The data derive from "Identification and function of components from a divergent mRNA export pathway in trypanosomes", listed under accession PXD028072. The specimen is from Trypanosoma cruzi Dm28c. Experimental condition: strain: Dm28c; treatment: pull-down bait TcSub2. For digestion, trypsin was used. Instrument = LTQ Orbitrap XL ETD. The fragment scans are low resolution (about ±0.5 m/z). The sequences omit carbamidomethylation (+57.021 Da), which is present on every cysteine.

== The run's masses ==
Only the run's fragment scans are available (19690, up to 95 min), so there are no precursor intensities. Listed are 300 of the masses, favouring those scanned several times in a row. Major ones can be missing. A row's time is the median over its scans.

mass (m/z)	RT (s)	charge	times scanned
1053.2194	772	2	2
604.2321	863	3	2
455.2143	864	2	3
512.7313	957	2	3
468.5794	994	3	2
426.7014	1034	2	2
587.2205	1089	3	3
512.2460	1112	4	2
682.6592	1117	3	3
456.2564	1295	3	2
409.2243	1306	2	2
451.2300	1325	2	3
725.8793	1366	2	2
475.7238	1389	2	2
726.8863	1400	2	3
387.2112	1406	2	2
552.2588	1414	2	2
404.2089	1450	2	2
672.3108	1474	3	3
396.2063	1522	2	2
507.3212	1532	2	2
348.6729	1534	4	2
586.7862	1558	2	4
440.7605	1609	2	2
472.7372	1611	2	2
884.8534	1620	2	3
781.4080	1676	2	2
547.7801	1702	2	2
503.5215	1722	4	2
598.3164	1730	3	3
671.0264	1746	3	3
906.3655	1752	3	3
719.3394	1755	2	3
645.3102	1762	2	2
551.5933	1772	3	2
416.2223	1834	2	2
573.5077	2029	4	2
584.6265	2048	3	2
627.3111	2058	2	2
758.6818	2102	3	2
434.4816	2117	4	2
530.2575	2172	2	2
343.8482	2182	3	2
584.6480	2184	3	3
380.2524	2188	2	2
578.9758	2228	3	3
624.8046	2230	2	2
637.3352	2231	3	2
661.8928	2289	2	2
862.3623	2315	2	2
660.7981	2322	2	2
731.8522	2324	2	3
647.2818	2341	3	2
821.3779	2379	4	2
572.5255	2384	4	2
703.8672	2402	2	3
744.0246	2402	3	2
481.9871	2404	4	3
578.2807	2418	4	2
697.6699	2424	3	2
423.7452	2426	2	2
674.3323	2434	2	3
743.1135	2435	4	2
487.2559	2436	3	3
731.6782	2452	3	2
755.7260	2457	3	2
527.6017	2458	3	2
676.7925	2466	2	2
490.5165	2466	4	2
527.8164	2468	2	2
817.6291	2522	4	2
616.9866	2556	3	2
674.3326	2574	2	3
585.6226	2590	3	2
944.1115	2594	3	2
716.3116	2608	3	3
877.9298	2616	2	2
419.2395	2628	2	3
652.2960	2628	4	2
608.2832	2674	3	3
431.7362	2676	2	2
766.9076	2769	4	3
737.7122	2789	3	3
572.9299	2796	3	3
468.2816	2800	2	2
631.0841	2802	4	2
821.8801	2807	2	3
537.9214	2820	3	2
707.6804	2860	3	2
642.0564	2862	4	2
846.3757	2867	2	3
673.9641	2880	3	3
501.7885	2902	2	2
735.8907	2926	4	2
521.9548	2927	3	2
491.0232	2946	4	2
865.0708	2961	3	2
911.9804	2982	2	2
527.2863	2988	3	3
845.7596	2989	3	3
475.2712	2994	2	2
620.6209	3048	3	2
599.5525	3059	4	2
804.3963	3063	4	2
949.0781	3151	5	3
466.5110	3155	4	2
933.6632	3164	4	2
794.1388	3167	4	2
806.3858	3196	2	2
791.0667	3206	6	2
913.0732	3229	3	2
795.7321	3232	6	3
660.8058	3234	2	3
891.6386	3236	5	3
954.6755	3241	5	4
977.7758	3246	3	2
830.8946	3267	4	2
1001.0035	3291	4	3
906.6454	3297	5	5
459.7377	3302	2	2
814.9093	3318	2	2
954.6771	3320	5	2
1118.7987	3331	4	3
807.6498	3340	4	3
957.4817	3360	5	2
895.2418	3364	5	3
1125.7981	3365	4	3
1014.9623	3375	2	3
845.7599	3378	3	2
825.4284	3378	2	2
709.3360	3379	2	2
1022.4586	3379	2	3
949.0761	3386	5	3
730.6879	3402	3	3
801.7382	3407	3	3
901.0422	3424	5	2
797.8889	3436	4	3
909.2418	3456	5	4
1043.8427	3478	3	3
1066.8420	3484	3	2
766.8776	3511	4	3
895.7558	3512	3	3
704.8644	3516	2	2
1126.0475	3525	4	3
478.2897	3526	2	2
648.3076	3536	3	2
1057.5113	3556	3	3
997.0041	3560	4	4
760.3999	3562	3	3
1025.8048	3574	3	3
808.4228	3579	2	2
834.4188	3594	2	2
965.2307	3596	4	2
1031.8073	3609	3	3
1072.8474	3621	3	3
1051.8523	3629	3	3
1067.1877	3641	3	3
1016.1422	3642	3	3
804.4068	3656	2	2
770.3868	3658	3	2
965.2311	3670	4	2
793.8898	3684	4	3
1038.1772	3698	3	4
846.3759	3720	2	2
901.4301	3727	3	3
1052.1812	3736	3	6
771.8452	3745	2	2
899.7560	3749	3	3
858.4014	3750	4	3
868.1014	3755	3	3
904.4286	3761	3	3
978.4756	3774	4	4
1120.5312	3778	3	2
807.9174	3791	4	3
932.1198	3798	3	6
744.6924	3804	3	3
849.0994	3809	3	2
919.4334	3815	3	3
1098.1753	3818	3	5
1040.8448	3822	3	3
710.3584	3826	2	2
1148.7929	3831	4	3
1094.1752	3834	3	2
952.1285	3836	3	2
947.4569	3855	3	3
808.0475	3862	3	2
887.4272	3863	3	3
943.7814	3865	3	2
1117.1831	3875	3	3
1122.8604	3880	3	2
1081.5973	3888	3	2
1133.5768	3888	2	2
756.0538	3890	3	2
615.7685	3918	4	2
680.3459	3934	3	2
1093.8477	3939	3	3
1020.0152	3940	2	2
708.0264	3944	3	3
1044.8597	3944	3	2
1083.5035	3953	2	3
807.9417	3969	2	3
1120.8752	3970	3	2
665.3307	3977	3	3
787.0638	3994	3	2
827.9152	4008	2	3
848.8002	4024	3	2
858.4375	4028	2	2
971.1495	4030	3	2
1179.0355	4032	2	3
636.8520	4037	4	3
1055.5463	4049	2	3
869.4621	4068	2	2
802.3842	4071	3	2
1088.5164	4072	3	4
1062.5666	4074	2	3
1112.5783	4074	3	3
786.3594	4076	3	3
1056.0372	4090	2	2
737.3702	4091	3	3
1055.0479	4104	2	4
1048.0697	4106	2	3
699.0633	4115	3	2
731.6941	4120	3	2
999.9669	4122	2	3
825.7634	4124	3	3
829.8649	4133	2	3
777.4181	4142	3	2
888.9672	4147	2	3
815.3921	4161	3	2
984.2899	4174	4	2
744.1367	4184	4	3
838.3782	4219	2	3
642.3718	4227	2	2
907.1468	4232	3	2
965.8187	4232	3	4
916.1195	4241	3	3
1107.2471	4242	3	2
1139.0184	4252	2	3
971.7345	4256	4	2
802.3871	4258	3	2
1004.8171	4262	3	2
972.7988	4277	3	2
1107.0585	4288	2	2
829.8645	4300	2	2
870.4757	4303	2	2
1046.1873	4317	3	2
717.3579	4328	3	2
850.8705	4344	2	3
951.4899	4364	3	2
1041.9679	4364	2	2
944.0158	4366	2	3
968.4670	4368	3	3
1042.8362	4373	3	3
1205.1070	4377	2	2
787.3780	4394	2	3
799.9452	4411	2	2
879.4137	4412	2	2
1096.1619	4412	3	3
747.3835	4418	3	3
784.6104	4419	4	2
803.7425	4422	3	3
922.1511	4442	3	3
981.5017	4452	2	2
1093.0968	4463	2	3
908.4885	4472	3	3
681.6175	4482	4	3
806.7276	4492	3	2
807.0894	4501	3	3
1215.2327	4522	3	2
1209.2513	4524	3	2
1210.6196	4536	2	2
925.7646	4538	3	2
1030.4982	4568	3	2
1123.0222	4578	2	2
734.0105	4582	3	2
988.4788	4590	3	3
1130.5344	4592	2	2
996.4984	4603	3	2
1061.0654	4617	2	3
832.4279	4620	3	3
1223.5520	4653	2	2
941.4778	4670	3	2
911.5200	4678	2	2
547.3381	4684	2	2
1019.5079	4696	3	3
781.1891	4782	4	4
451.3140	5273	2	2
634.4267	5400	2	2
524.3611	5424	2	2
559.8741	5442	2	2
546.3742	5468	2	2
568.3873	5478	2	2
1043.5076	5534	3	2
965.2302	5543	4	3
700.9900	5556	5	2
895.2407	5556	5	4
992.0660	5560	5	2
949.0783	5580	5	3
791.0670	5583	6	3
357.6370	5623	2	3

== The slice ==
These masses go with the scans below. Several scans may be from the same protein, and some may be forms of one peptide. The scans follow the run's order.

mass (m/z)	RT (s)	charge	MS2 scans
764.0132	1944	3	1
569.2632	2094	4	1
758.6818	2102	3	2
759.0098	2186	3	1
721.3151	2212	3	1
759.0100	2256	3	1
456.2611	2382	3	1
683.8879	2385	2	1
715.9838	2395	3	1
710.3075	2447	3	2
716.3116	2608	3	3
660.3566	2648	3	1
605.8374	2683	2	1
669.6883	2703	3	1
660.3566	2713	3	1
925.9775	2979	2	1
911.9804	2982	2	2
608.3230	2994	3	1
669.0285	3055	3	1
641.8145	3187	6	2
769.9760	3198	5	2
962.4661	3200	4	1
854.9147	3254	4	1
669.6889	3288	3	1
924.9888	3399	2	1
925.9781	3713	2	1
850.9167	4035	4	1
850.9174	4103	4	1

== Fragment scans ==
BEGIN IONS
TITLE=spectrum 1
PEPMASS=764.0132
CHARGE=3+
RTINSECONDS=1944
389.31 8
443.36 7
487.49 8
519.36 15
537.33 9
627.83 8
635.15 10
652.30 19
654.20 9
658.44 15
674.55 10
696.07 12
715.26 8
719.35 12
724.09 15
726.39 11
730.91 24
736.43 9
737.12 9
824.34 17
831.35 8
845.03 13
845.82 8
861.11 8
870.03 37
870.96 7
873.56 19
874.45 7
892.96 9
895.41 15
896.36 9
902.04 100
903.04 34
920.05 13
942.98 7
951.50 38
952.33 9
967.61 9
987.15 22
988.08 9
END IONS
Fragment ions: 537.33 [y4]; 652.30 [y5]; 824.34 [y7]; 895.41 [y8]; 719.35 [y15^2]; 845.03 [y17^2]; 873.56 [y18^2]; 902.04 [y19^2]; 951.50 [y20^2]; 987.15 [y21^2]; 658.44 [y21^3]; 389.31 [b4]; 519.36 [y10^2 or y4-18]; 896.36 [y8 isotope]
Call: FGLAVGGHNGNGGDAAAGDDSM[Oxidation]RK [90%]

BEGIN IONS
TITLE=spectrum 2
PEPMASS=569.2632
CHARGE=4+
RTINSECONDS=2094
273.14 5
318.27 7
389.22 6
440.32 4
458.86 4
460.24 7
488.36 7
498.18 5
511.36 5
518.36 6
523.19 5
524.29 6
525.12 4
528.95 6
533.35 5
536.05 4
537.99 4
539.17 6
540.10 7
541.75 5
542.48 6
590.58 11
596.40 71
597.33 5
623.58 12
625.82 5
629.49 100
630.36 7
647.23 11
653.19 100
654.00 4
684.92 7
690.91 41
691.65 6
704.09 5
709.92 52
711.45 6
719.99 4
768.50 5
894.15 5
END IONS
Against scan 1, the neutral mass is about 15.99 Da lighter. The peaks in common include that scan's b4. Shifted by that mass, divided by the ion's charge: that scan's y19^2 to 894.15, y21^3 to 653.19.
Fragment ions: 625.82 [y13^2]; 768.50 [y16^2]; 894.15 [y19^2]; 596.40 [y19^3]; 629.49 [y20^3]; 653.19 [y21^3]; 690.91 [y22^3]; 709.92 [y23^3]; 318.27 [b3]; 389.22 [b4]; 488.36 [b5]; 590.58 [y19-18^3]; 623.58 [y20-18^3]; 647.23 [y21-18^3]
Call: FGLAVGGHNGNGGDAAAGDDSMRK [90%]

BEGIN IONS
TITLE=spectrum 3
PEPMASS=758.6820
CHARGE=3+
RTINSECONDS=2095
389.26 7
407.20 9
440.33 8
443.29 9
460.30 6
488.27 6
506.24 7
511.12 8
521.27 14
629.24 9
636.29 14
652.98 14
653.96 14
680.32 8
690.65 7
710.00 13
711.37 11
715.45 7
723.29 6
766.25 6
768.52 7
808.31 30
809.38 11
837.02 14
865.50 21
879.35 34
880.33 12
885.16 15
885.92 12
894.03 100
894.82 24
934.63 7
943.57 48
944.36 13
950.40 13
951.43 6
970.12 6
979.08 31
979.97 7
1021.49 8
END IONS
Same neutral mass as scan 2, in a different charge state and at about the same time. Shared peaks include scan 2's b4, b5, y16^2, y19^2, y20^3, y21^3 and y22^3.
Fragment ions: 521.27 [y4]; 636.29 [y5]; 808.31 [y7]; 879.35 [y8]; 440.33 [y8^2]; 950.40 [y9]; 1021.49 [y10]; 511.12 [y10^2]; 768.52 [y16^2]; 837.02 [y17^2]; 865.50 [y18^2]; 894.03 [y19^2]; 943.57 [y20^2]; 629.24 [y20^3]; 979.08 [y21^2]; 652.98 [y21^3]; 690.65 [y22^3]; 389.26 [b4]; 488.27 [b5]; 460.30 [a5]; 710.00 [b23^3 or y23^3]; 711.37 [y15^2 or a8]; 809.38 [y7 isotope]; 880.33 [y8 isotope]; 951.43 [y9 isotope]
Call: FGLAVGGHNGNGGDAAAGDDSMRK [99%]

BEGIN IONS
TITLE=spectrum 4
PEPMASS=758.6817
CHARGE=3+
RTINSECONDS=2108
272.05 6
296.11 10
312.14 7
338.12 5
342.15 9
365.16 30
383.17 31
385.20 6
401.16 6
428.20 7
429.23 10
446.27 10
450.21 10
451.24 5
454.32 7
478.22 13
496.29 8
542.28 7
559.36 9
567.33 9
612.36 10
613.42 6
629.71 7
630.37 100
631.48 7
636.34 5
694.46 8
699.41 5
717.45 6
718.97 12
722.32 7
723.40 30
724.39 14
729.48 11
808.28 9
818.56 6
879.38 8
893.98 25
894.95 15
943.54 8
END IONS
The same precursor as scan 3 and at about the same time. Shared peaks include scan 3's y5, y7, y8, y19^2 and y20^2.
Fragment ions: 636.34 [y5]; 808.28 [y7]; 879.38 [y8]; 893.98 [y19^2]; 943.54 [y20^2]
Call: FGLAVGGHNGNGGDAAAGDDSMRK [60%]

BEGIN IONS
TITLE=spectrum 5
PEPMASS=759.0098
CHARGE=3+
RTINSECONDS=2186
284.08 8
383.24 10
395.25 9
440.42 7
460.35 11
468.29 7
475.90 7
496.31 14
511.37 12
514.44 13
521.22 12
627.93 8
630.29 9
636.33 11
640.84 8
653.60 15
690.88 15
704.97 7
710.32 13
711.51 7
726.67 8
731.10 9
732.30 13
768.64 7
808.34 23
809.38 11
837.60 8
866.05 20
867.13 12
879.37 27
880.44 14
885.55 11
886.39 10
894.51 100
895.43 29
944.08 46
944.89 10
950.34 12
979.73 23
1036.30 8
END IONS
Relative to scan 3, the neutral mass is about 0.98 Da heavier. The peaks in common include that scan's y5, y7, y8, y8^2, y9, y10^2, y16^2 and y19^2.
Fragment ions: 521.22 [y4]; 636.33 [y5]; 808.34 [y7]; 879.37 [y8]; 440.42 [y8^2]; 950.34 [y9]; 475.90 [y9^2]; 511.37 [y10^2]; 768.64 [y16^2]; 837.60 [y17^2]; 866.05 [y18^2]; 894.51 [y19^2]; 944.08 [y20^2]; 979.73 [y21^2]; 653.60 [y21^3]; 1036.30 [y22^2]; 627.93 [b14^2]; 710.32 [b23^3 or y23^3]; 809.38 [y7 isotope]; 880.44 [y8 isotope]
Call: FGLAVGGHN[Deamidated]GNGGDAAAGDDSMRK [65%]; alternatively FGLAVGGHNGN[Deamidated]GGDAAAGDDSMRK [25%]
Positional isomers that this scan does not fully resolve.

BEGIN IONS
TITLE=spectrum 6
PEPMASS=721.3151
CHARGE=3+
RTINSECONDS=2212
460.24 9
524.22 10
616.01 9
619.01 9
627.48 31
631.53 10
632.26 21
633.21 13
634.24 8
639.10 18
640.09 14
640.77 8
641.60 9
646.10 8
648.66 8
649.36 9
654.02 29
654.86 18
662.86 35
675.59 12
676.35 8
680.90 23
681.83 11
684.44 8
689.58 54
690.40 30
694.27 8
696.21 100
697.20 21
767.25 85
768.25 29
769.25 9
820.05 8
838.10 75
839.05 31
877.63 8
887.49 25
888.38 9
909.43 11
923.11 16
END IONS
Compared with scan 1, this peptide measures about 128.09 Da lighter. Moved by the same mass, divided by the ion's charge: scan 1's y5 to 524.22 (y4 here), y7 to 696.21 (y6 here), y8 to 767.25 (y7 here), y20^2 to 887.49 (y19^2 here), y21^2 to 923.11 (y20^2 here).
Fragment ions: 524.22 [y4]; 639.10 [y5]; 696.21 [y6]; 767.25 [y7]; 909.43 [y9]; 887.49 [y19^2]; 923.11 [y20^2]; 627.48 [b14^2]; 662.86 [b15^2]; 820.05 [b19^2]; 877.63 [b20^2]; 646.10 [y14-18^2]; 838.10 [y8 or y18^2]; 697.20 [y6 isotope]; 768.25 [y7 isotope]
Call: FGLAVGGHNGNGGDAAAGDDSM[Oxidation]R [90%]

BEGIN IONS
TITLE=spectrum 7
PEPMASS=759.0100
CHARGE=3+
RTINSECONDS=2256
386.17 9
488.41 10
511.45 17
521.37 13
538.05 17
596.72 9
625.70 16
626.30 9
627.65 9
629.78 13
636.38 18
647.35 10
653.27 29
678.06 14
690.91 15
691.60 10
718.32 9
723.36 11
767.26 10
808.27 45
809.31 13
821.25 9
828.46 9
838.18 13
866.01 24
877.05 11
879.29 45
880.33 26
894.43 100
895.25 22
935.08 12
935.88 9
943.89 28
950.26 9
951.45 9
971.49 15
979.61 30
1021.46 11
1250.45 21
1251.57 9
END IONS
Relative to scan 3, this peptide measures about 0.98 Da heavier. Shared peaks include that scan's y5, y7, y8, y9, y10, y10^2, y19^2 and y20^2.
Fragment ions: 521.37 [y4]; 636.38 [y5]; 808.27 [y7]; 879.29 [y8]; 950.26 [y9]; 1021.46 [y10]; 511.45 [y10^2]; 1250.45 [y13]; 625.70 [y13^2]; 866.01 [y18^2]; 894.43 [y19^2]; 943.89 [y20^2]; 629.78 [y20^3]; 979.61 [y21^2]; 488.41 [b5]; 627.65 [b14^2]; 828.46 [y17-18^2]; 809.31 [y7 isotope]; 880.33 [y8 isotope]; 1251.57 [y13 isotope]
Call: FGLAVGGHNGN[Deamidated]GGDAAAGDDSMRK [65%]; alternatively FGLAVGGHN[Deamidated]GNGGDAAAGDDSMRK [15%]
Positional isomers that this scan does not fully resolve.

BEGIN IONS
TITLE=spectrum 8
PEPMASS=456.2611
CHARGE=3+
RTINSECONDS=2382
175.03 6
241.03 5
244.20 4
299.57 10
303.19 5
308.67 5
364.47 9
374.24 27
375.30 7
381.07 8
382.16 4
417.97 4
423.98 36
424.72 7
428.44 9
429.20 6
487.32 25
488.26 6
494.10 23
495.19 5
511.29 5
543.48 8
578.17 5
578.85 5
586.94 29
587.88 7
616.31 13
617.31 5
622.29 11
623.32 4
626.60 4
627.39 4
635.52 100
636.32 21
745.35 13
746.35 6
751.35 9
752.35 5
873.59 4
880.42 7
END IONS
Fragment ions: 175.03 [y1]; 303.19 [y2]; 374.24 [y3]; 487.32 [y4]; 244.20 [y4^2]; 616.31 [y5]; 308.67 [y5^2]; 745.35 [y6]; 543.48 [y9^2]; 586.94 [y10^2]; 635.52 [y11^2]; 423.98 [y11^3]; 381.07 [b4]; 622.29 [b6]; 751.35 [b7]; 880.42 [b8]; 494.10 [b5 or y8^2]; 375.30 [y3 isotope]; 617.31 [y5 isotope]; 623.32 [b6 isotope]; 746.35 [y6 isotope]; 752.35 [b7 isotope]
Call: PPSVLQEELAKR [99%]

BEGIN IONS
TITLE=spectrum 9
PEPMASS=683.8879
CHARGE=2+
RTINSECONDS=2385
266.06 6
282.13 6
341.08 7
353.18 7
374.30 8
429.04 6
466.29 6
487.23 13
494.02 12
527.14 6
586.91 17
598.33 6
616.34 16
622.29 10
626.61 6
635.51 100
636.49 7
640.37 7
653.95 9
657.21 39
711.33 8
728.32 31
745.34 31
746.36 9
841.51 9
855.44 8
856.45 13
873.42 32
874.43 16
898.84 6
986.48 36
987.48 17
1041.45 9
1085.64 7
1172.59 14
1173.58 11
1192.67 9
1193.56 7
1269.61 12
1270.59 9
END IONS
The same neutral mass as scan 8, at another charge and at about the same time. Recurring here: that scan's b6, y3, y4, y5, y6, y10^2 and y11^2.
Fragment ions: 374.30 [y3]; 487.23 [y4]; 616.34 [y5]; 745.34 [y6]; 873.42 [y7]; 986.48 [y8]; 494.02 [y8^2]; 1085.64 [y9]; 1172.59 [y10]; 586.91 [y10^2]; 1269.61 [y11]; 635.51 [y11^2]; 282.13 [b3]; 622.29 [b6]; 1192.67 [b11]; 598.33 [y5-18]; 728.32 [y6-17]; 855.44 [y7-18]; 856.45 [y7-17]; 353.18 [a4]; 466.29 [a5]; 746.36 [y6 isotope]; 874.43 [y7 isotope]; 987.48 [y8 isotope]; 1173.58 [y10 isotope]; 1193.56 [b11 isotope]; 1270.59 [y11 isotope]
Call: PPSVLQEELAKR [99%]

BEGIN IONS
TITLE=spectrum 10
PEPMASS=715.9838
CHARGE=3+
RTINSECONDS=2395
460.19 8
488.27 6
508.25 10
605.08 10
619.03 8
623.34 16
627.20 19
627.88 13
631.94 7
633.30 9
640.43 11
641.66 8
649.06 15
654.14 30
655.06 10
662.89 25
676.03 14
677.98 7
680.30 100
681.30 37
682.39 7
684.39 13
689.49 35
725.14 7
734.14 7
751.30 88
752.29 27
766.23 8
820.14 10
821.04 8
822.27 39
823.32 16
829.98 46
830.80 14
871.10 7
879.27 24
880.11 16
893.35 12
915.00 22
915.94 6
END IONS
Against scan 6, the neutral mass is about 15.99 Da lighter. Recurring here: scan 6's b14^2, b15^2 and b19^2. Moved by the same mass: scan 6's y4 to 508.25, y5 to 623.34, y6 to 680.30, y7 to 751.30, y9 to 893.35.
Fragment ions: 508.25 [y4]; 623.34 [y5]; 680.30 [y6]; 751.30 [y7]; 822.27 [y8]; 893.35 [y9]; 829.98 [y18^2]; 879.27 [y19^2]; 915.00 [y20^2]; 488.27 [b5]; 627.20 [b14^2]; 662.89 [b15^2]; 820.14 [b19^2]; 689.49 [b16-18^2]; 681.30 [y6 isotope]; 752.29 [y7 isotope]; 823.32 [y8 isotope]
Call: FGLAVGGHNGNGGDAAAGDDSMR [90%]

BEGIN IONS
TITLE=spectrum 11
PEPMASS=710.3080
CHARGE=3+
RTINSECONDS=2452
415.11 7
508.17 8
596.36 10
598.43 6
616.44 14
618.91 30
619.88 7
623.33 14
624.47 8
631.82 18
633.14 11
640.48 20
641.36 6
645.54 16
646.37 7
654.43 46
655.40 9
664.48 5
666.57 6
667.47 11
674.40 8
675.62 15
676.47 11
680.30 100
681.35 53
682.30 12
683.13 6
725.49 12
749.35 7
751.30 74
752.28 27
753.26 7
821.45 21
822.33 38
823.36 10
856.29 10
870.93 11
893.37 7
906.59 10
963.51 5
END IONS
Fragment ions: 508.17 [y4]; 623.33 [y5]; 680.30 [y6]; 751.30 [y7]; 822.33 [y8]; 893.37 [y9]; 821.45 [y18^2]; 870.93 [y19^2]; 906.59 [y20^2]; 618.91 [b14^2]; 654.43 [b15^2]; 725.49 [b17^2]; 645.54 [b15-18^2]; 681.35 [y6 isotope]; 752.28 [y7 isotope]; 823.36 [y8 isotope]
Call: FGLAVGGHNGN[Ammonia-loss]GGDAAAGDDSMR [25%]; alternatively FGLAVGGHN[Ammonia-loss]GNGGDAAAGDDSMR [15%]
Positional isomers that this scan does not fully resolve.

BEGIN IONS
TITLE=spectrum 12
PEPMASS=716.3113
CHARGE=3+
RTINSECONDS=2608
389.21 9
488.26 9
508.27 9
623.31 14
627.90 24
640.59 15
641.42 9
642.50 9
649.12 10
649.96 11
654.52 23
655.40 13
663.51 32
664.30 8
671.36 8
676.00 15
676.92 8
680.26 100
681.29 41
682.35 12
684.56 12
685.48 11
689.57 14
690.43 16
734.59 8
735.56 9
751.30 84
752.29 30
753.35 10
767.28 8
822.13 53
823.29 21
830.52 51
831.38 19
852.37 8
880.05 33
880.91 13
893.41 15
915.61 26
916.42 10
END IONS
Fragment ions: 508.27 [y4]; 623.31 [y5]; 680.26 [y6]; 751.30 [y7]; 893.41 [y9]; 830.52 [y18^2]; 880.05 [y19^2]; 915.61 [y20^2]; 389.21 [b4]; 488.26 [b5]; 627.90 [b14^2]; 663.51 [b15^2]; 734.59 [b17^2]; 681.29 [y6 isotope]; 752.29 [y7 isotope]
Call: FGLAVGGHNGN[Deamidated]GGDAAAGDDSMR [45%]; alternatively FGLAVGGHN[Deamidated]GNGGDAAAGDDSMR [40%]
Positional isomers that this scan does not fully resolve.

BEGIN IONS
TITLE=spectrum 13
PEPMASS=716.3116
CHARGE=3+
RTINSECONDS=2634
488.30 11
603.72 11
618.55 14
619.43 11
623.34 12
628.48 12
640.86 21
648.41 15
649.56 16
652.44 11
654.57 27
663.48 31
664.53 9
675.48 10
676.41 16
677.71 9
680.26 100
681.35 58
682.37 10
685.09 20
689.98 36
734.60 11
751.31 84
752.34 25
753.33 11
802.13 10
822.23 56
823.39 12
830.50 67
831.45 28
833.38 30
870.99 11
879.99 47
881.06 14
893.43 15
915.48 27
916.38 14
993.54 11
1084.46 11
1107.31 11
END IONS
Fragment ions: 623.34 [y5]; 680.26 [y6]; 751.31 [y7]; 822.23 [y8]; 893.43 [y9]; 802.13 [y17^2]; 830.50 [y18^2]; 879.99 [y19^2]; 915.48 [y20^2]; 488.30 [b5]; 663.48 [b15^2]; 734.60 [b17^2]; 870.99 [y19-18^2]; 689.98 [b16-18^2]; 681.35 [y6 isotope]; 752.34 [y7 isotope]; 823.39 [y8 isotope]
Call: FGLAVGGHNGN[Deamidated]GGDAAAGDDSMR [40%]; alternatively FGLAVGGHN[Deamidated]GNGGDAAAGDDSMR [40%]
Positional isomers that this scan does not fully resolve.

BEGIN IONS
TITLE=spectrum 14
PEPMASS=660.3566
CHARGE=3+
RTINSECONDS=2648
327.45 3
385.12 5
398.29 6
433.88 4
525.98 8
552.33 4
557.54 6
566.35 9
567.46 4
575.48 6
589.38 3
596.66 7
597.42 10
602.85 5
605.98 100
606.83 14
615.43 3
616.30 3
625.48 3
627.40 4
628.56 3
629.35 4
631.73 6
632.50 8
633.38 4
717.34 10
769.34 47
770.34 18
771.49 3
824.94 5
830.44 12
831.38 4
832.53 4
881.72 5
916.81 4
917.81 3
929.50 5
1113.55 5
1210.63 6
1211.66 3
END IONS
Fragment ions: 589.38 [y5]; 717.34 [y6]; 830.44 [y7]; 929.50 [y8]; 1113.55 [y10]; 1210.63 [y11]; 605.98 [y11^2]; 398.29 [b4]; 769.34 [b7]; 433.88 [b8^2]; 525.98 [b10^2]; 575.48 [b11^2]; 631.73 [b12^2]; 824.94 [b15^2]; 566.35 [b11-18^2]; 770.34 [b7 isotope]; 831.38 [y7 isotope]; 1211.66 [y11 isotope]
Call: RVAAQQDPPSVLQEELAK [99%]

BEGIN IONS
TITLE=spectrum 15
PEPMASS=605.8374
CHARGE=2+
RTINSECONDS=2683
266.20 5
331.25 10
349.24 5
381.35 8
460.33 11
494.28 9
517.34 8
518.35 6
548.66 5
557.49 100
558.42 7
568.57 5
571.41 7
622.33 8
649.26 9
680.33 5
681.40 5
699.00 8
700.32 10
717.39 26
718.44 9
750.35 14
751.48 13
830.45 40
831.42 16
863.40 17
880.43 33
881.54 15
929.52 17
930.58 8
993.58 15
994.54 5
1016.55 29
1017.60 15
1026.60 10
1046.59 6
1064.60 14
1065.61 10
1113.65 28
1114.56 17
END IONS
Against scan 9, the neutral mass is about 156.10 Da lighter. Shared peaks include that scan's b6. Moved by the same mass: that scan's y4 to 331.25 (y3 here), y5 to 460.33 (y4 here), y7 to 717.39 (y6 here), y8 to 830.45 (y7 here), y9 to 929.52 (y8 here).
Fragment ions: 331.25 [y3]; 460.33 [y4]; 717.39 [y6]; 830.45 [y7]; 929.52 [y8]; 1016.55 [y9]; 1113.65 [y10]; 557.49 [y10^2]; 381.35 [b4]; 494.28 [b5]; 622.33 [b6]; 880.43 [b8]; 993.58 [b9]; 1064.60 [b10]; 571.41 [y5-18]; 700.32 [y6-17]; 863.40 [b8-17]; 1046.59 [b10-18]; 718.44 [y6 isotope]; 831.42 [y7 isotope]; 881.54 [b8 isotope]; 930.58 [y8 isotope]; 994.54 [b9 isotope]; 1017.60 [y9 isotope]; 1065.61 [b10 isotope]; 1114.56 [y10 isotope]
Call: PPSVLQEELAK [99%]

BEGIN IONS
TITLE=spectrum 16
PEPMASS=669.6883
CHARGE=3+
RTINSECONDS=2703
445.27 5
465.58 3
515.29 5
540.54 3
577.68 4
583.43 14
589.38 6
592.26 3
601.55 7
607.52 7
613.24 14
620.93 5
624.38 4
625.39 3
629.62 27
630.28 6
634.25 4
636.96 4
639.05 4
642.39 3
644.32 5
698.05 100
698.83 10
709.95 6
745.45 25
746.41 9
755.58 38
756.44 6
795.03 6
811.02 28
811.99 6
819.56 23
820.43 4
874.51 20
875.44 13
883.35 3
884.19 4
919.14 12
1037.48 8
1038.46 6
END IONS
Fragment ions: 745.45 [y6]; 698.05 [y12^2]; 755.58 [y13^2]; 819.56 [y14^2]; 883.35 [y15^2]; 919.14 [y16^2]; 613.24 [b6]; 874.51 [y15-18^2]; 583.43 [y15-18^3]; 746.41 [y6 isotope]
Call: VAAQQDPPS[Formyl]VLQEELAKR [30%]; alternatively VAAQQDPPSVLQEELAK[Formyl]R [5%]
Positional isomers that this scan does not fully resolve.

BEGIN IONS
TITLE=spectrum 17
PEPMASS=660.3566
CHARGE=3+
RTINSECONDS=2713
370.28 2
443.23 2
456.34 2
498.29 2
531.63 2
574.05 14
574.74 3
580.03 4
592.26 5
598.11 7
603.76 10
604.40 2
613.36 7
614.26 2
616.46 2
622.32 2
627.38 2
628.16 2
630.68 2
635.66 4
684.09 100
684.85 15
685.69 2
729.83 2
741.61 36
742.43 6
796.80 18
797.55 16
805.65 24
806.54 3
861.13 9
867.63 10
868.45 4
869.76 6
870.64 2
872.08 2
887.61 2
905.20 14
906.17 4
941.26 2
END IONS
Fragment ions: 616.46 [y5]; 684.09 [y12^2]; 741.61 [y13^2]; 805.65 [y14^2]; 869.76 [y15^2]; 905.20 [y16^2]; 603.76 [y16^3]; 370.28 [b4]; 498.29 [b5]; 613.36 [b6]; 796.80 [y14-18^2 or y14-17^2]; 614.26 [b6 isotope]
Call: VAAQQDPPSVLQEELAKR [90%]

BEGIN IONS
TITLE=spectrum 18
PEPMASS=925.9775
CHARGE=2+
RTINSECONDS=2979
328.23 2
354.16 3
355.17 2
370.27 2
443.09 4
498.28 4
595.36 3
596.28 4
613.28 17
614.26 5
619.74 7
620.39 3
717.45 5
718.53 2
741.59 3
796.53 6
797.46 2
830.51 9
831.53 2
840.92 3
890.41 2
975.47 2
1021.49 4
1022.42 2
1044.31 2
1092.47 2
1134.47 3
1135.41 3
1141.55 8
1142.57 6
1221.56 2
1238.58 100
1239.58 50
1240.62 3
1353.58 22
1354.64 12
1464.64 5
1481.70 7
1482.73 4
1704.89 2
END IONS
Relative to scan 17, the neutral mass is about 128.11 Da lighter. Shared peaks include scan 17's b4, b5 and b6. Shifted by that mass, divided by the ion's charge: that scan's y12^2 to 619.74 (y11^2 here), y14^2 to 741.59 (y13^2 here), y16^2 to 840.92 (y15^2 here).
Fragment ions: 717.45 [y6]; 830.51 [y7]; 1141.55 [y10]; 1238.58 [y11]; 619.74 [y11^2]; 1353.58 [y12]; 1481.70 [y13]; 741.59 [y13^2]; 840.92 [y15^2]; 370.27 [b4]; 498.28 [b5]; 613.28 [b6]; 1021.49 [b10]; 1134.47 [b11]; 1704.89 [b16]; 1221.56 [y11-17]; 1464.64 [y13-17]; 796.53 [y14-18^2]; 595.36 [b6-18]; 596.28 [b6-17]; 614.26 [b6 isotope]; 718.53 [y6 isotope]; 831.53 [y7 isotope]; 1022.42 [b10 isotope]; 1142.57 [y10 isotope]; 1239.58 [y11 isotope]; 1354.64 [y12 isotope]; 1482.73 [y13 isotope]
Call: VAAQQDPPS[Formyl]VLQEELAK [85%]

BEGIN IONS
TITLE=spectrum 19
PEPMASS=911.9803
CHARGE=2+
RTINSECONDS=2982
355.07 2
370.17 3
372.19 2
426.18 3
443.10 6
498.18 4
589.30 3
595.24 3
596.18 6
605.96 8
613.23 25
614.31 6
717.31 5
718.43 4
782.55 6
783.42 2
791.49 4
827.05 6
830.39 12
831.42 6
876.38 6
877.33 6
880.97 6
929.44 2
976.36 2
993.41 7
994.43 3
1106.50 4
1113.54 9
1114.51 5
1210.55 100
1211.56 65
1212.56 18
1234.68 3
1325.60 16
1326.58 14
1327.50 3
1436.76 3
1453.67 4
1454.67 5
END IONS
Compared with scan 18, this peptide measures about 27.99 Da lighter. The peaks in common include scan 18's b4, b5, b6, y6 and y7. Shifted by that mass, divided by the ion's charge: scan 18's b10 to 993.41, b11 to 1106.50, y10 to 1113.54, y11 to 1210.55, y11^2 to 605.96.
Fragment ions: 589.30 [y5]; 717.31 [y6]; 830.39 [y7]; 929.44 [y8]; 1113.54 [y10]; 1210.55 [y11]; 605.96 [y11^2]; 1325.60 [y12]; 1453.67 [y13]; 791.49 [y14^2]; 827.05 [y15^2]; 370.17 [b4]; 498.18 [b5]; 613.23 [b6]; 993.41 [b10]; 1106.50 [b11]; 1234.68 [b12]; 443.10 [y4-17]; 595.24 [b6-18]; 596.18 [b6-17]; 876.38 [b9-18]; 877.33 [b9-17]; 976.36 [b10-17]; 614.31 [b6 isotope]; 831.42 [y7 isotope]; 994.43 [b10 isotope]; 1114.51 [y10 isotope]; 1211.56 [y11 isotope]; 1326.58 [y12 isotope]
Call: VAAQQDPPSVLQEELAK [99%]

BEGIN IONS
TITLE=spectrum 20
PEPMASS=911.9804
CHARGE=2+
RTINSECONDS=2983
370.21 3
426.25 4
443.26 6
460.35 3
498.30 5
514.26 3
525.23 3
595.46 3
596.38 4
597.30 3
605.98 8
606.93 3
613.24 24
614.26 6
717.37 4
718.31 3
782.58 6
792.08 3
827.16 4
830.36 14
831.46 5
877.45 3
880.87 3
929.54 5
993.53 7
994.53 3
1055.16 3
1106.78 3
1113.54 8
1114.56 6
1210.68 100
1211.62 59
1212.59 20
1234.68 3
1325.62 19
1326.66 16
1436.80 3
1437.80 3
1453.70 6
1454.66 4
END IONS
The same precursor as scan 19 and at about the same time. The peaks in common include that scan's y6, y7, y8, y10, y11, y11^2, y12 and y13.
Fragment ions: 460.35 [y4]; 717.37 [y6]; 830.36 [y7]; 929.54 [y8]; 1113.54 [y10]; 1210.68 [y11]; 605.98 [y11^2]; 1325.62 [y12]; 1453.70 [y13]; 370.21 [b4]; 498.30 [b5]; 613.24 [b6]; 993.53 [b10]; 1234.68 [b12]; 443.26 [y4-17]; 596.38 [b6-17]; 877.45 [b9-17]; 614.26 [b6 isotope]; 831.46 [y7 isotope]; 994.53 [b10 isotope]; 1114.56 [y10 isotope]; 1211.62 [y11 isotope]; 1326.66 [y12 isotope]; 1454.66 [y13 isotope]
Call: VAAQQDPPSVLQEELAK [99%]

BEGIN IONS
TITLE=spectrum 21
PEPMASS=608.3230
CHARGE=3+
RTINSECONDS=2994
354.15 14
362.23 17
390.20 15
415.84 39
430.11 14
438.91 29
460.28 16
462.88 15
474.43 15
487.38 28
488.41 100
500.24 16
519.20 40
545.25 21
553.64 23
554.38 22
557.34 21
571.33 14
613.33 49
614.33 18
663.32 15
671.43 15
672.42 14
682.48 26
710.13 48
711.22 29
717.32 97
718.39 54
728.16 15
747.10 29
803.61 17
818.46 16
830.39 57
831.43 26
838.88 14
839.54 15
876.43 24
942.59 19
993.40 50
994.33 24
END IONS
Same neutral mass as scan 20, in a different charge state and at about the same time. The peaks in common include scan 20's b6, b10, y4, y6 and y7.
Fragment ions: 460.28 [y4]; 717.32 [y6]; 830.39 [y7]; 415.84 [y7^2]; 557.34 [y10^2]; 663.32 [y12^2]; 613.33 [b6]; 993.40 [b10]; 553.64 [b11^2]; 682.48 [b13^2]; 747.10 [b14^2]; 803.61 [b15^2]; 838.88 [b16^2]; 488.41 [b10-18^2]; 614.33 [b6 isotope]; 718.39 [y6 isotope]; 831.43 [y7 isotope]; 994.33 [b10 isotope]
Call: VAAQQDPPSVLQEELAK [90%]

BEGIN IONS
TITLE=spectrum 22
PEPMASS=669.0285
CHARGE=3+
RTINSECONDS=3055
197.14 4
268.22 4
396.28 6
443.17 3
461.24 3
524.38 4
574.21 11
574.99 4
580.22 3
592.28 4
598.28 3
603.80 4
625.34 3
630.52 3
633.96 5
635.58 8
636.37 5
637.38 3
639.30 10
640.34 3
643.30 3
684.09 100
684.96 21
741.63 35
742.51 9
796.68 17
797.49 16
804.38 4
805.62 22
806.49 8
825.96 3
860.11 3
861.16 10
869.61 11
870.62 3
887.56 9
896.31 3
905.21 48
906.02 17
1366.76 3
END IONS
Fragment ions: 635.58 [y11^2]; 1366.76 [y12]; 684.09 [y12^2]; 741.63 [y13^2]; 805.62 [y14^2]; 869.61 [y15^2]; 580.22 [y15^3]; 905.21 [y16^2]; 603.80 [y16^3]; 197.14 [b2]; 268.22 [b3]; 396.28 [b4]; 524.38 [b5]; 639.30 [b6]; 796.68 [y14-18^2]; 574.21 [y15-18^3]; 640.34 [b6 isotope]
Call: [Delta:H(2)C(2)]-VAAQQDPPSVLQEELAKR [35%]

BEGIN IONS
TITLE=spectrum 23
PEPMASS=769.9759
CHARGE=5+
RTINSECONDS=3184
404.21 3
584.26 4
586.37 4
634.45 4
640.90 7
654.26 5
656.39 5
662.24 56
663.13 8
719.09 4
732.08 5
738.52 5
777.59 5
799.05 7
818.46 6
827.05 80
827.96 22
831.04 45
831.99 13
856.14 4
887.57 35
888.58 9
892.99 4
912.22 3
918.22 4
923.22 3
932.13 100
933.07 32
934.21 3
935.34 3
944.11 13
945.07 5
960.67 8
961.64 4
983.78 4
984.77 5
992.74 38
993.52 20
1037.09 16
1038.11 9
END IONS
Fragment ions: 404.21 [y3]; 634.45 [y5]; 738.52 [y12^2]; 831.04 [y14^2]; 887.57 [y15^2]; 944.11 [y16^2]; 992.74 [y17^2]; 662.24 [y17^3]; 827.05 [b15^2]; 932.13 [b17^2]; 1037.09 [b19^2]
Call: SWREEGGENNLHSGVPLPLLNAM[Oxidation]VHELTDDDKTR [90%]

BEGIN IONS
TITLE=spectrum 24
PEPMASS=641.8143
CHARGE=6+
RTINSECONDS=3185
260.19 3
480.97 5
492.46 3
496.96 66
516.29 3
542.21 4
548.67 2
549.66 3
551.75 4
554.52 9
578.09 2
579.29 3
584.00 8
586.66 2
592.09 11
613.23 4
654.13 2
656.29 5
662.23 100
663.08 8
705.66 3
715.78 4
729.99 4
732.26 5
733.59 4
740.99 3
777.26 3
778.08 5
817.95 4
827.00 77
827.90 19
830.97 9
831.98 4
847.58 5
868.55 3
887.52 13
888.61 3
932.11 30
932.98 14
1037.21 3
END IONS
Same neutral mass as scan 23, in a different charge state and at about the same time. The peaks in common include that scan's b15^2, b17^2, b19^2, y14^2, y15^2 and y17^3.
Fragment ions: 260.19 [y4^2]; 830.97 [y14^2]; 887.52 [y15^2]; 662.23 [y17^3]; 827.00 [b15^2]; 932.11 [b17^2]; 1037.21 [b19^2]; 542.21 [b4-17]
Call: SWREEGGENNLHSGVPLPLLNAM[Oxidation]VHELTDDDKTR [90%]

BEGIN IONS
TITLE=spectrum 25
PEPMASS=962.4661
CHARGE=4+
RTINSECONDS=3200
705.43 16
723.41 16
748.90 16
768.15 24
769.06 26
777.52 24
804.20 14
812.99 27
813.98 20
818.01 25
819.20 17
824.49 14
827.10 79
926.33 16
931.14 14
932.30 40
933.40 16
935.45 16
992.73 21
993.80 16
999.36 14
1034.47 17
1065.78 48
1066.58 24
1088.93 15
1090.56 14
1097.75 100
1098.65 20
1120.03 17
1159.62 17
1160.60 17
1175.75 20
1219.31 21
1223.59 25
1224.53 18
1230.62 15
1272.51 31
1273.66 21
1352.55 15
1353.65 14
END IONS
Fragment ions: 992.73 [y17^2]; 1097.75 [y19^2]; 1175.75 [y21^2]; 1219.31 [y22^2]; 1160.60 [b10]; 932.30 [b17^2]
Call: SWREEGGENN[Deamidated]LHSGVPLPLLNAM[Oxidation]VHELTDDDKTR [30%]; alternatively SWREEGGENNLHSGVPLPLLNAM[Oxidation]VHELTDDDKTR as its M+1 isotope [20%]; alternatively SWREEGGEN[Deamidated]NLHSGVPLPLLNAM[Oxidation]VHELTDDDKTR [20%]; alternatively SWREEGGENNLHSGVPLPLLN[Deamidated]AM[Oxidation]VHELTDDDKTR [10%]

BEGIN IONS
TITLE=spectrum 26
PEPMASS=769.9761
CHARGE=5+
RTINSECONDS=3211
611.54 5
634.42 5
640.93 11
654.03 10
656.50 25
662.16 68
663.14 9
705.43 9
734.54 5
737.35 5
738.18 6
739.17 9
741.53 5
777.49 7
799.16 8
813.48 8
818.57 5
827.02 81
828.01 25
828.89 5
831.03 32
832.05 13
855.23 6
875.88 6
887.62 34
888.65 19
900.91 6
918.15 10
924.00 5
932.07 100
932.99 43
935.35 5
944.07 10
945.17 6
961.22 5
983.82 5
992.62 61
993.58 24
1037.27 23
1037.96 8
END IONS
The same precursor as scan 23 and at about the same time. Shared peaks include that scan's b17^2, b19^2, y5, y14^2, y15^2, y16^2, y17^2 and y17^3.
Fragment ions: 634.42 [y5]; 831.03 [y14^2]; 887.62 [y15^2]; 944.07 [y16^2]; 992.62 [y17^2]; 662.16 [y17^3]; 705.43 [b12^2]; 777.49 [b14^2]; 827.02 [b15^2]; 932.07 [b17^2]; 1037.27 [b19^2]
Call: SWREEGGENNLHSGVPLPLLNAM[Oxidation]VHELTDDDKTR [90%]

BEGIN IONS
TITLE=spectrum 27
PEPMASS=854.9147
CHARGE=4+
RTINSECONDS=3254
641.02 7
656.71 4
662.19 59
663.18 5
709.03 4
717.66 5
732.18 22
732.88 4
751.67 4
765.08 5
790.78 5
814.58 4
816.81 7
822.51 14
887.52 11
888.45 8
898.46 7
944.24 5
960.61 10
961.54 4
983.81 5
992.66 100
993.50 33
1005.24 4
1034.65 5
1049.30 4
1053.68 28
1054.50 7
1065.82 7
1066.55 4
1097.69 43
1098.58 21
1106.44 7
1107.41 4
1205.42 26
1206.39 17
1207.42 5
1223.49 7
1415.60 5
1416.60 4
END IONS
Relative to scan 24, this peptide measures about 429.21 Da lighter. The peaks in common include scan 24's y15^2 and y17^3. Shifted by that mass, divided by the ion's charge: that scan's b19^2 to 822.51 (b16^2 here).
Fragment ions: 887.52 [y15^2]; 944.24 [y16^2]; 992.66 [y17^2]; 662.19 [y17^3]; 1097.69 [y19^2]; 1053.68 [y29^3]; 1223.49 [b12]; 822.51 [b16^2]; 1106.44 [b11-18]; 1205.42 [b12-18]; 1415.60 [b14-18]; 732.18 [y19^3 or y6-17]; 1206.39 [b12-18 isotope]
Call: EEGGENNLHSGVPLPLLNAM[Oxidation]VHELTDDDKTR [90%]

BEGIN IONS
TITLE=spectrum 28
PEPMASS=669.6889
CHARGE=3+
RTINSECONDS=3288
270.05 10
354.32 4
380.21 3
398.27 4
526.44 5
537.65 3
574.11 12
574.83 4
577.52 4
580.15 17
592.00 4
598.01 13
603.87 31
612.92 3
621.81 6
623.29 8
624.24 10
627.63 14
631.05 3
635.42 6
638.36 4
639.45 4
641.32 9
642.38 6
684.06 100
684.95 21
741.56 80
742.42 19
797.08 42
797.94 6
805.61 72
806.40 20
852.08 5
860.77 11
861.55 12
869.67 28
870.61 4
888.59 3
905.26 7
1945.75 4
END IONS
Fragment ions: 635.42 [y11^2]; 684.06 [y12^2]; 741.56 [y13^2]; 805.61 [y14^2]; 537.65 [y14^3]; 869.67 [y15^2]; 580.15 [y15^3]; 603.87 [y16^3]; 627.63 [y17^3]; 270.05 [b3]; 398.27 [b4]; 526.44 [b5]; 641.32 [b6]; 574.11 [y15-18^3]; 380.21 [b4-18]; 624.24 [b6-17]; 598.01 [y16-18^3 or y16-17^3]; 860.77 [y15-18^2 or y15-17^2]
Call: [Formyl]-VAAQQDPPSVLQEELAKR [35%]

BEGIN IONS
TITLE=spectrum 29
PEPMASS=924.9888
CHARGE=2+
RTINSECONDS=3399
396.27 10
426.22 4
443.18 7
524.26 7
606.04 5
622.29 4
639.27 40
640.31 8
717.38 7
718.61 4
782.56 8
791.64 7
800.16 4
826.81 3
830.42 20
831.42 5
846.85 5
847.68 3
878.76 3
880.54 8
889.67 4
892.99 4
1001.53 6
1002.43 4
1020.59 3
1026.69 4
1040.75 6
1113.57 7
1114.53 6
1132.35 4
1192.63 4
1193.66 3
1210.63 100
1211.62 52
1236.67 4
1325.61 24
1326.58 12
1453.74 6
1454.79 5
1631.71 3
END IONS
Relative to scan 21, this peptide measures about 26.02 Da heavier. Recurring here: that scan's y6 and y7. Shifted by that mass: that scan's b6 to 639.27.
Fragment ions: 717.38 [y6]; 830.42 [y7]; 1113.57 [y10]; 1210.63 [y11]; 606.04 [y11^2]; 1325.61 [y12]; 1453.74 [y13]; 826.81 [y15^2]; 396.27 [b4]; 524.26 [b5]; 639.27 [b6]; 1631.71 [b15]; 443.18 [y4-17]; 1192.63 [y11-18]; 622.29 [b6-17]; 1001.53 [b10-18]; 640.31 [b6 isotope]; 831.42 [y7 isotope]; 1211.62 [y11 isotope]; 1326.58 [y12 isotope]; 1454.79 [y13 isotope]
Call: [Delta:H(2)C(2)]-VAAQQDPPSVLQEELAK [85%]

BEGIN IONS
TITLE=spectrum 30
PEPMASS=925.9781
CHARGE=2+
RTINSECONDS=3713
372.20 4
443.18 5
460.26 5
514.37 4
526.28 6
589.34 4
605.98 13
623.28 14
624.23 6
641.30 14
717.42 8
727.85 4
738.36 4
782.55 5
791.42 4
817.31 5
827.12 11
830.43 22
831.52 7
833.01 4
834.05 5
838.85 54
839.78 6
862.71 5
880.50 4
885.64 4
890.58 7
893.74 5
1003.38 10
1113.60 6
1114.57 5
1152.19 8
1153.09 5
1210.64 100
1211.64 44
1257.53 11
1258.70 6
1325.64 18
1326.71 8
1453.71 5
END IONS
Against scan 21, the neutral mass is about 27.99 Da heavier. Shared peaks include that scan's y4, y6 and y7. Moved by the same mass: scan 21's b6 to 641.30.
Fragment ions: 460.26 [y4]; 589.34 [y5]; 717.42 [y6]; 830.43 [y7]; 1113.60 [y10]; 1210.64 [y11]; 605.98 [y11^2]; 1325.64 [y12]; 1453.71 [y13]; 791.42 [y14^2]; 827.12 [y15^2]; 526.28 [b5]; 641.30 [b6]; 738.36 [b7]; 443.18 [y4-17]; 623.28 [b6-18]; 817.31 [b8-18]; 1003.38 [b10-18]; 831.52 [y7 isotope]; 1114.57 [y10 isotope]; 1211.64 [y11 isotope]; 1326.71 [y12 isotope]
Call: [Formyl]-VAAQQDPPSVLQEELAK [75%]

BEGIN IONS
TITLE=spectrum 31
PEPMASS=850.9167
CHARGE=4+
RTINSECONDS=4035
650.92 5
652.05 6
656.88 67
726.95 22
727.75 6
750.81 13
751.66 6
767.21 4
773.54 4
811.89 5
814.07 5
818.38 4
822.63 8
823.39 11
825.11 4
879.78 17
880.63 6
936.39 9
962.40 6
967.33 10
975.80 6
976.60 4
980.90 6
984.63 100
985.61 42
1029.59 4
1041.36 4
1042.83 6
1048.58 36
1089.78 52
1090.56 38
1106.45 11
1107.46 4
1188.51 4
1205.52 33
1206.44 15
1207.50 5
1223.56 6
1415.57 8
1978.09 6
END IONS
Against scan 27, this peptide measures about 15.99 Da lighter. Recurring here: that scan's b12 and b16^2. Moved by the same mass, divided by the ion's charge: that scan's y15^2 to 879.78, y17^2 to 984.63, y17^3 to 656.88, y19^2 to 1089.78, y29^3 to 1048.58.
Fragment ions: 879.78 [y15^2]; 984.63 [y17^2]; 656.88 [y17^3]; 1041.36 [y18^2]; 1089.78 [y19^2]; 726.95 [y19^3]; 967.33 [y26^3]; 1048.58 [y29^3]; 1223.56 [b12]; 822.63 [b16^2]; 1106.45 [b11-18]; 1205.52 [b12-18]; 1415.57 [b14-18]; 936.39 [y16^2 or b18^2]; 1206.44 [b12-18 isotope]
Call: EEGGENNLHSGVPLPLLNAMVHELTDDDKTR [90%]

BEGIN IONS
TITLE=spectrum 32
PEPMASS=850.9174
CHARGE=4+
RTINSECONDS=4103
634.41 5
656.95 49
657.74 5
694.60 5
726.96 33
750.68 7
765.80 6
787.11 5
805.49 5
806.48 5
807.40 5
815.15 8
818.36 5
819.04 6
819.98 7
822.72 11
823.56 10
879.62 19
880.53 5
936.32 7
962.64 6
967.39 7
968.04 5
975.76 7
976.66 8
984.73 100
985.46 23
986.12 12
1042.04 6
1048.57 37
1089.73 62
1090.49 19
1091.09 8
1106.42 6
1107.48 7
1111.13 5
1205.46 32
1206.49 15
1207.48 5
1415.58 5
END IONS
The same precursor as scan 31. Recurring here: that scan's b16^2, y15^2, y17^2, y17^3, y19^2, y19^3 and y29^3.
Fragment ions: 634.41 [y5]; 879.62 [y15^2]; 984.73 [y17^2]; 656.95 [y17^3]; 1089.73 [y19^2]; 726.96 [y19^3]; 1048.57 [y29^3]; 822.72 [b16^2]; 1106.42 [b11-18]; 1107.48 [b11-17]; 1205.46 [b12-18]; 1415.58 [b14-18]; 1206.49 [b12-18 isotope]
Call: EEGGENNLHSGVPLPLLNAMVHELTDDDKTR [90%]

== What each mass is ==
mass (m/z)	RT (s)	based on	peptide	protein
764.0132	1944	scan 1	FGLAVGGHNGNGGDAAAGDDSM[Oxidation]RK	Uncharacterized protein (A0A2V2VIN4)
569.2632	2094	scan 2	FGLAVGGHNGNGGDAAAGDDSMRK	Uncharacterized protein (A0A2V2VIN4)
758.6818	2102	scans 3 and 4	FGLAVGGHNGNGGDAAAGDDSMRK	Uncharacterized protein (A0A2V2VIN4)
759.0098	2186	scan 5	FGLAVGGHN[Deamidated]GNGGDAAAGDDSMRK (site uncertain)	Uncharacterized protein (A0A2V2VIN4)
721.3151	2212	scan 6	FGLAVGGHNGNGGDAAAGDDSM[Oxidation]R	Uncharacterized protein (A0A2V2VIN4)
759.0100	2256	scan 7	FGLAVGGHNGN[Deamidated]GGDAAAGDDSMRK (site uncertain)	Uncharacterized protein (A0A2V2VIN4)
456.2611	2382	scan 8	PPSVLQEELAKR	Uncharacterized protein (A0A2V2VIN4)
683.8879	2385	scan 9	PPSVLQEELAKR	Uncharacterized protein (A0A2V2VIN4)
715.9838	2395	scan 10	FGLAVGGHNGNGGDAAAGDDSMR	Uncharacterized protein (A0A2V2VIN4)
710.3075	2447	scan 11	FGLAVGGHNGN[Ammonia-loss]GGDAAAGDDSMR (only a guess)	Uncharacterized protein (A0A2V2VIN4), if the peptide is right
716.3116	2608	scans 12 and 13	FGLAVGGHNGN[Deamidated]GGDAAAGDDSMR (site uncertain)	Uncharacterized protein (A0A2V2VIN4)
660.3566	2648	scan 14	RVAAQQDPPSVLQEELAK	Uncharacterized protein (A0A2V2VIN4)
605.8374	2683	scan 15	PPSVLQEELAK	Uncharacterized protein (A0A2V2VIN4)
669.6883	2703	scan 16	VAAQQDPPS[Formyl]VLQEELAKR (only a guess)	Uncharacterized protein (A0A2V2VIN4), if the peptide is right
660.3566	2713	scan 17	VAAQQDPPSVLQEELAKR	Uncharacterized protein (A0A2V2VIN4)
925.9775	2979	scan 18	VAAQQDPPS[Formyl]VLQEELAK	Uncharacterized protein (A0A2V2VIN4)
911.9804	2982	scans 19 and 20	VAAQQDPPSVLQEELAK	Uncharacterized protein (A0A2V2VIN4)
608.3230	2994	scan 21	VAAQQDPPSVLQEELAK	Uncharacterized protein (A0A2V2VIN4)
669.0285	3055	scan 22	[Delta:H(2)C(2)]-VAAQQDPPSVLQEELAKR (only a guess)	Uncharacterized protein (A0A2V2VIN4), if the peptide is right
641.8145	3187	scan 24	SWREEGGENNLHSGVPLPLLNAM[Oxidation]VHELTDDDKTR	Uncharacterized protein (A0A2V2VIN4)
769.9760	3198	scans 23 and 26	SWREEGGENNLHSGVPLPLLNAM[Oxidation]VHELTDDDKTR	Uncharacterized protein (A0A2V2VIN4)
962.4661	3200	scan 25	SWREEGGENN[Deamidated]LHSGVPLPLLNAM[Oxidation]VHELTDDDKTR (only a guess)	Uncharacterized protein (A0A2V2VIN4), if the peptide is right
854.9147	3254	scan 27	EEGGENNLHSGVPLPLLNAM[Oxidation]VHELTDDDKTR	Uncharacterized protein (A0A2V2VIN4)
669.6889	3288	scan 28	[Formyl]-VAAQQDPPSVLQEELAKR (only a guess)	Uncharacterized protein (A0A2V2VIN4), if the peptide is right
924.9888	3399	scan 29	[Delta:H(2)C(2)]-VAAQQDPPSVLQEELAK	Uncharacterized protein (A0A2V2VIN4)
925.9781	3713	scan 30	[Formyl]-VAAQQDPPSVLQEELAK (uncertain)	Uncharacterized protein (A0A2V2VIN4), if the peptide is right
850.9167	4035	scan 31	EEGGENNLHSGVPLPLLNAMVHELTDDDKTR	Uncharacterized protein (A0A2V2VIN4)
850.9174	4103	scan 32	EEGGENNLHSGVPLPLLNAMVHELTDDDKTR	Uncharacterized protein (A0A2V2VIN4)

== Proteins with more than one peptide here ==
- Scans 1, 2, 3, 5, 6, 7, 8, 9, 10, 12, 13, 14, 15, 17, 18, 19, 20, 21, 23, 24, 26, 27, 29, 31 and 32: 9 peptides of Uncharacterized protein (C4B63_22g183, A0A2V2VIN4). These scans cover residues 25-76 and 80-103 of its 181 residues. Scans 4, 11, 16, 22, 25, 28 and 30 may belong here too.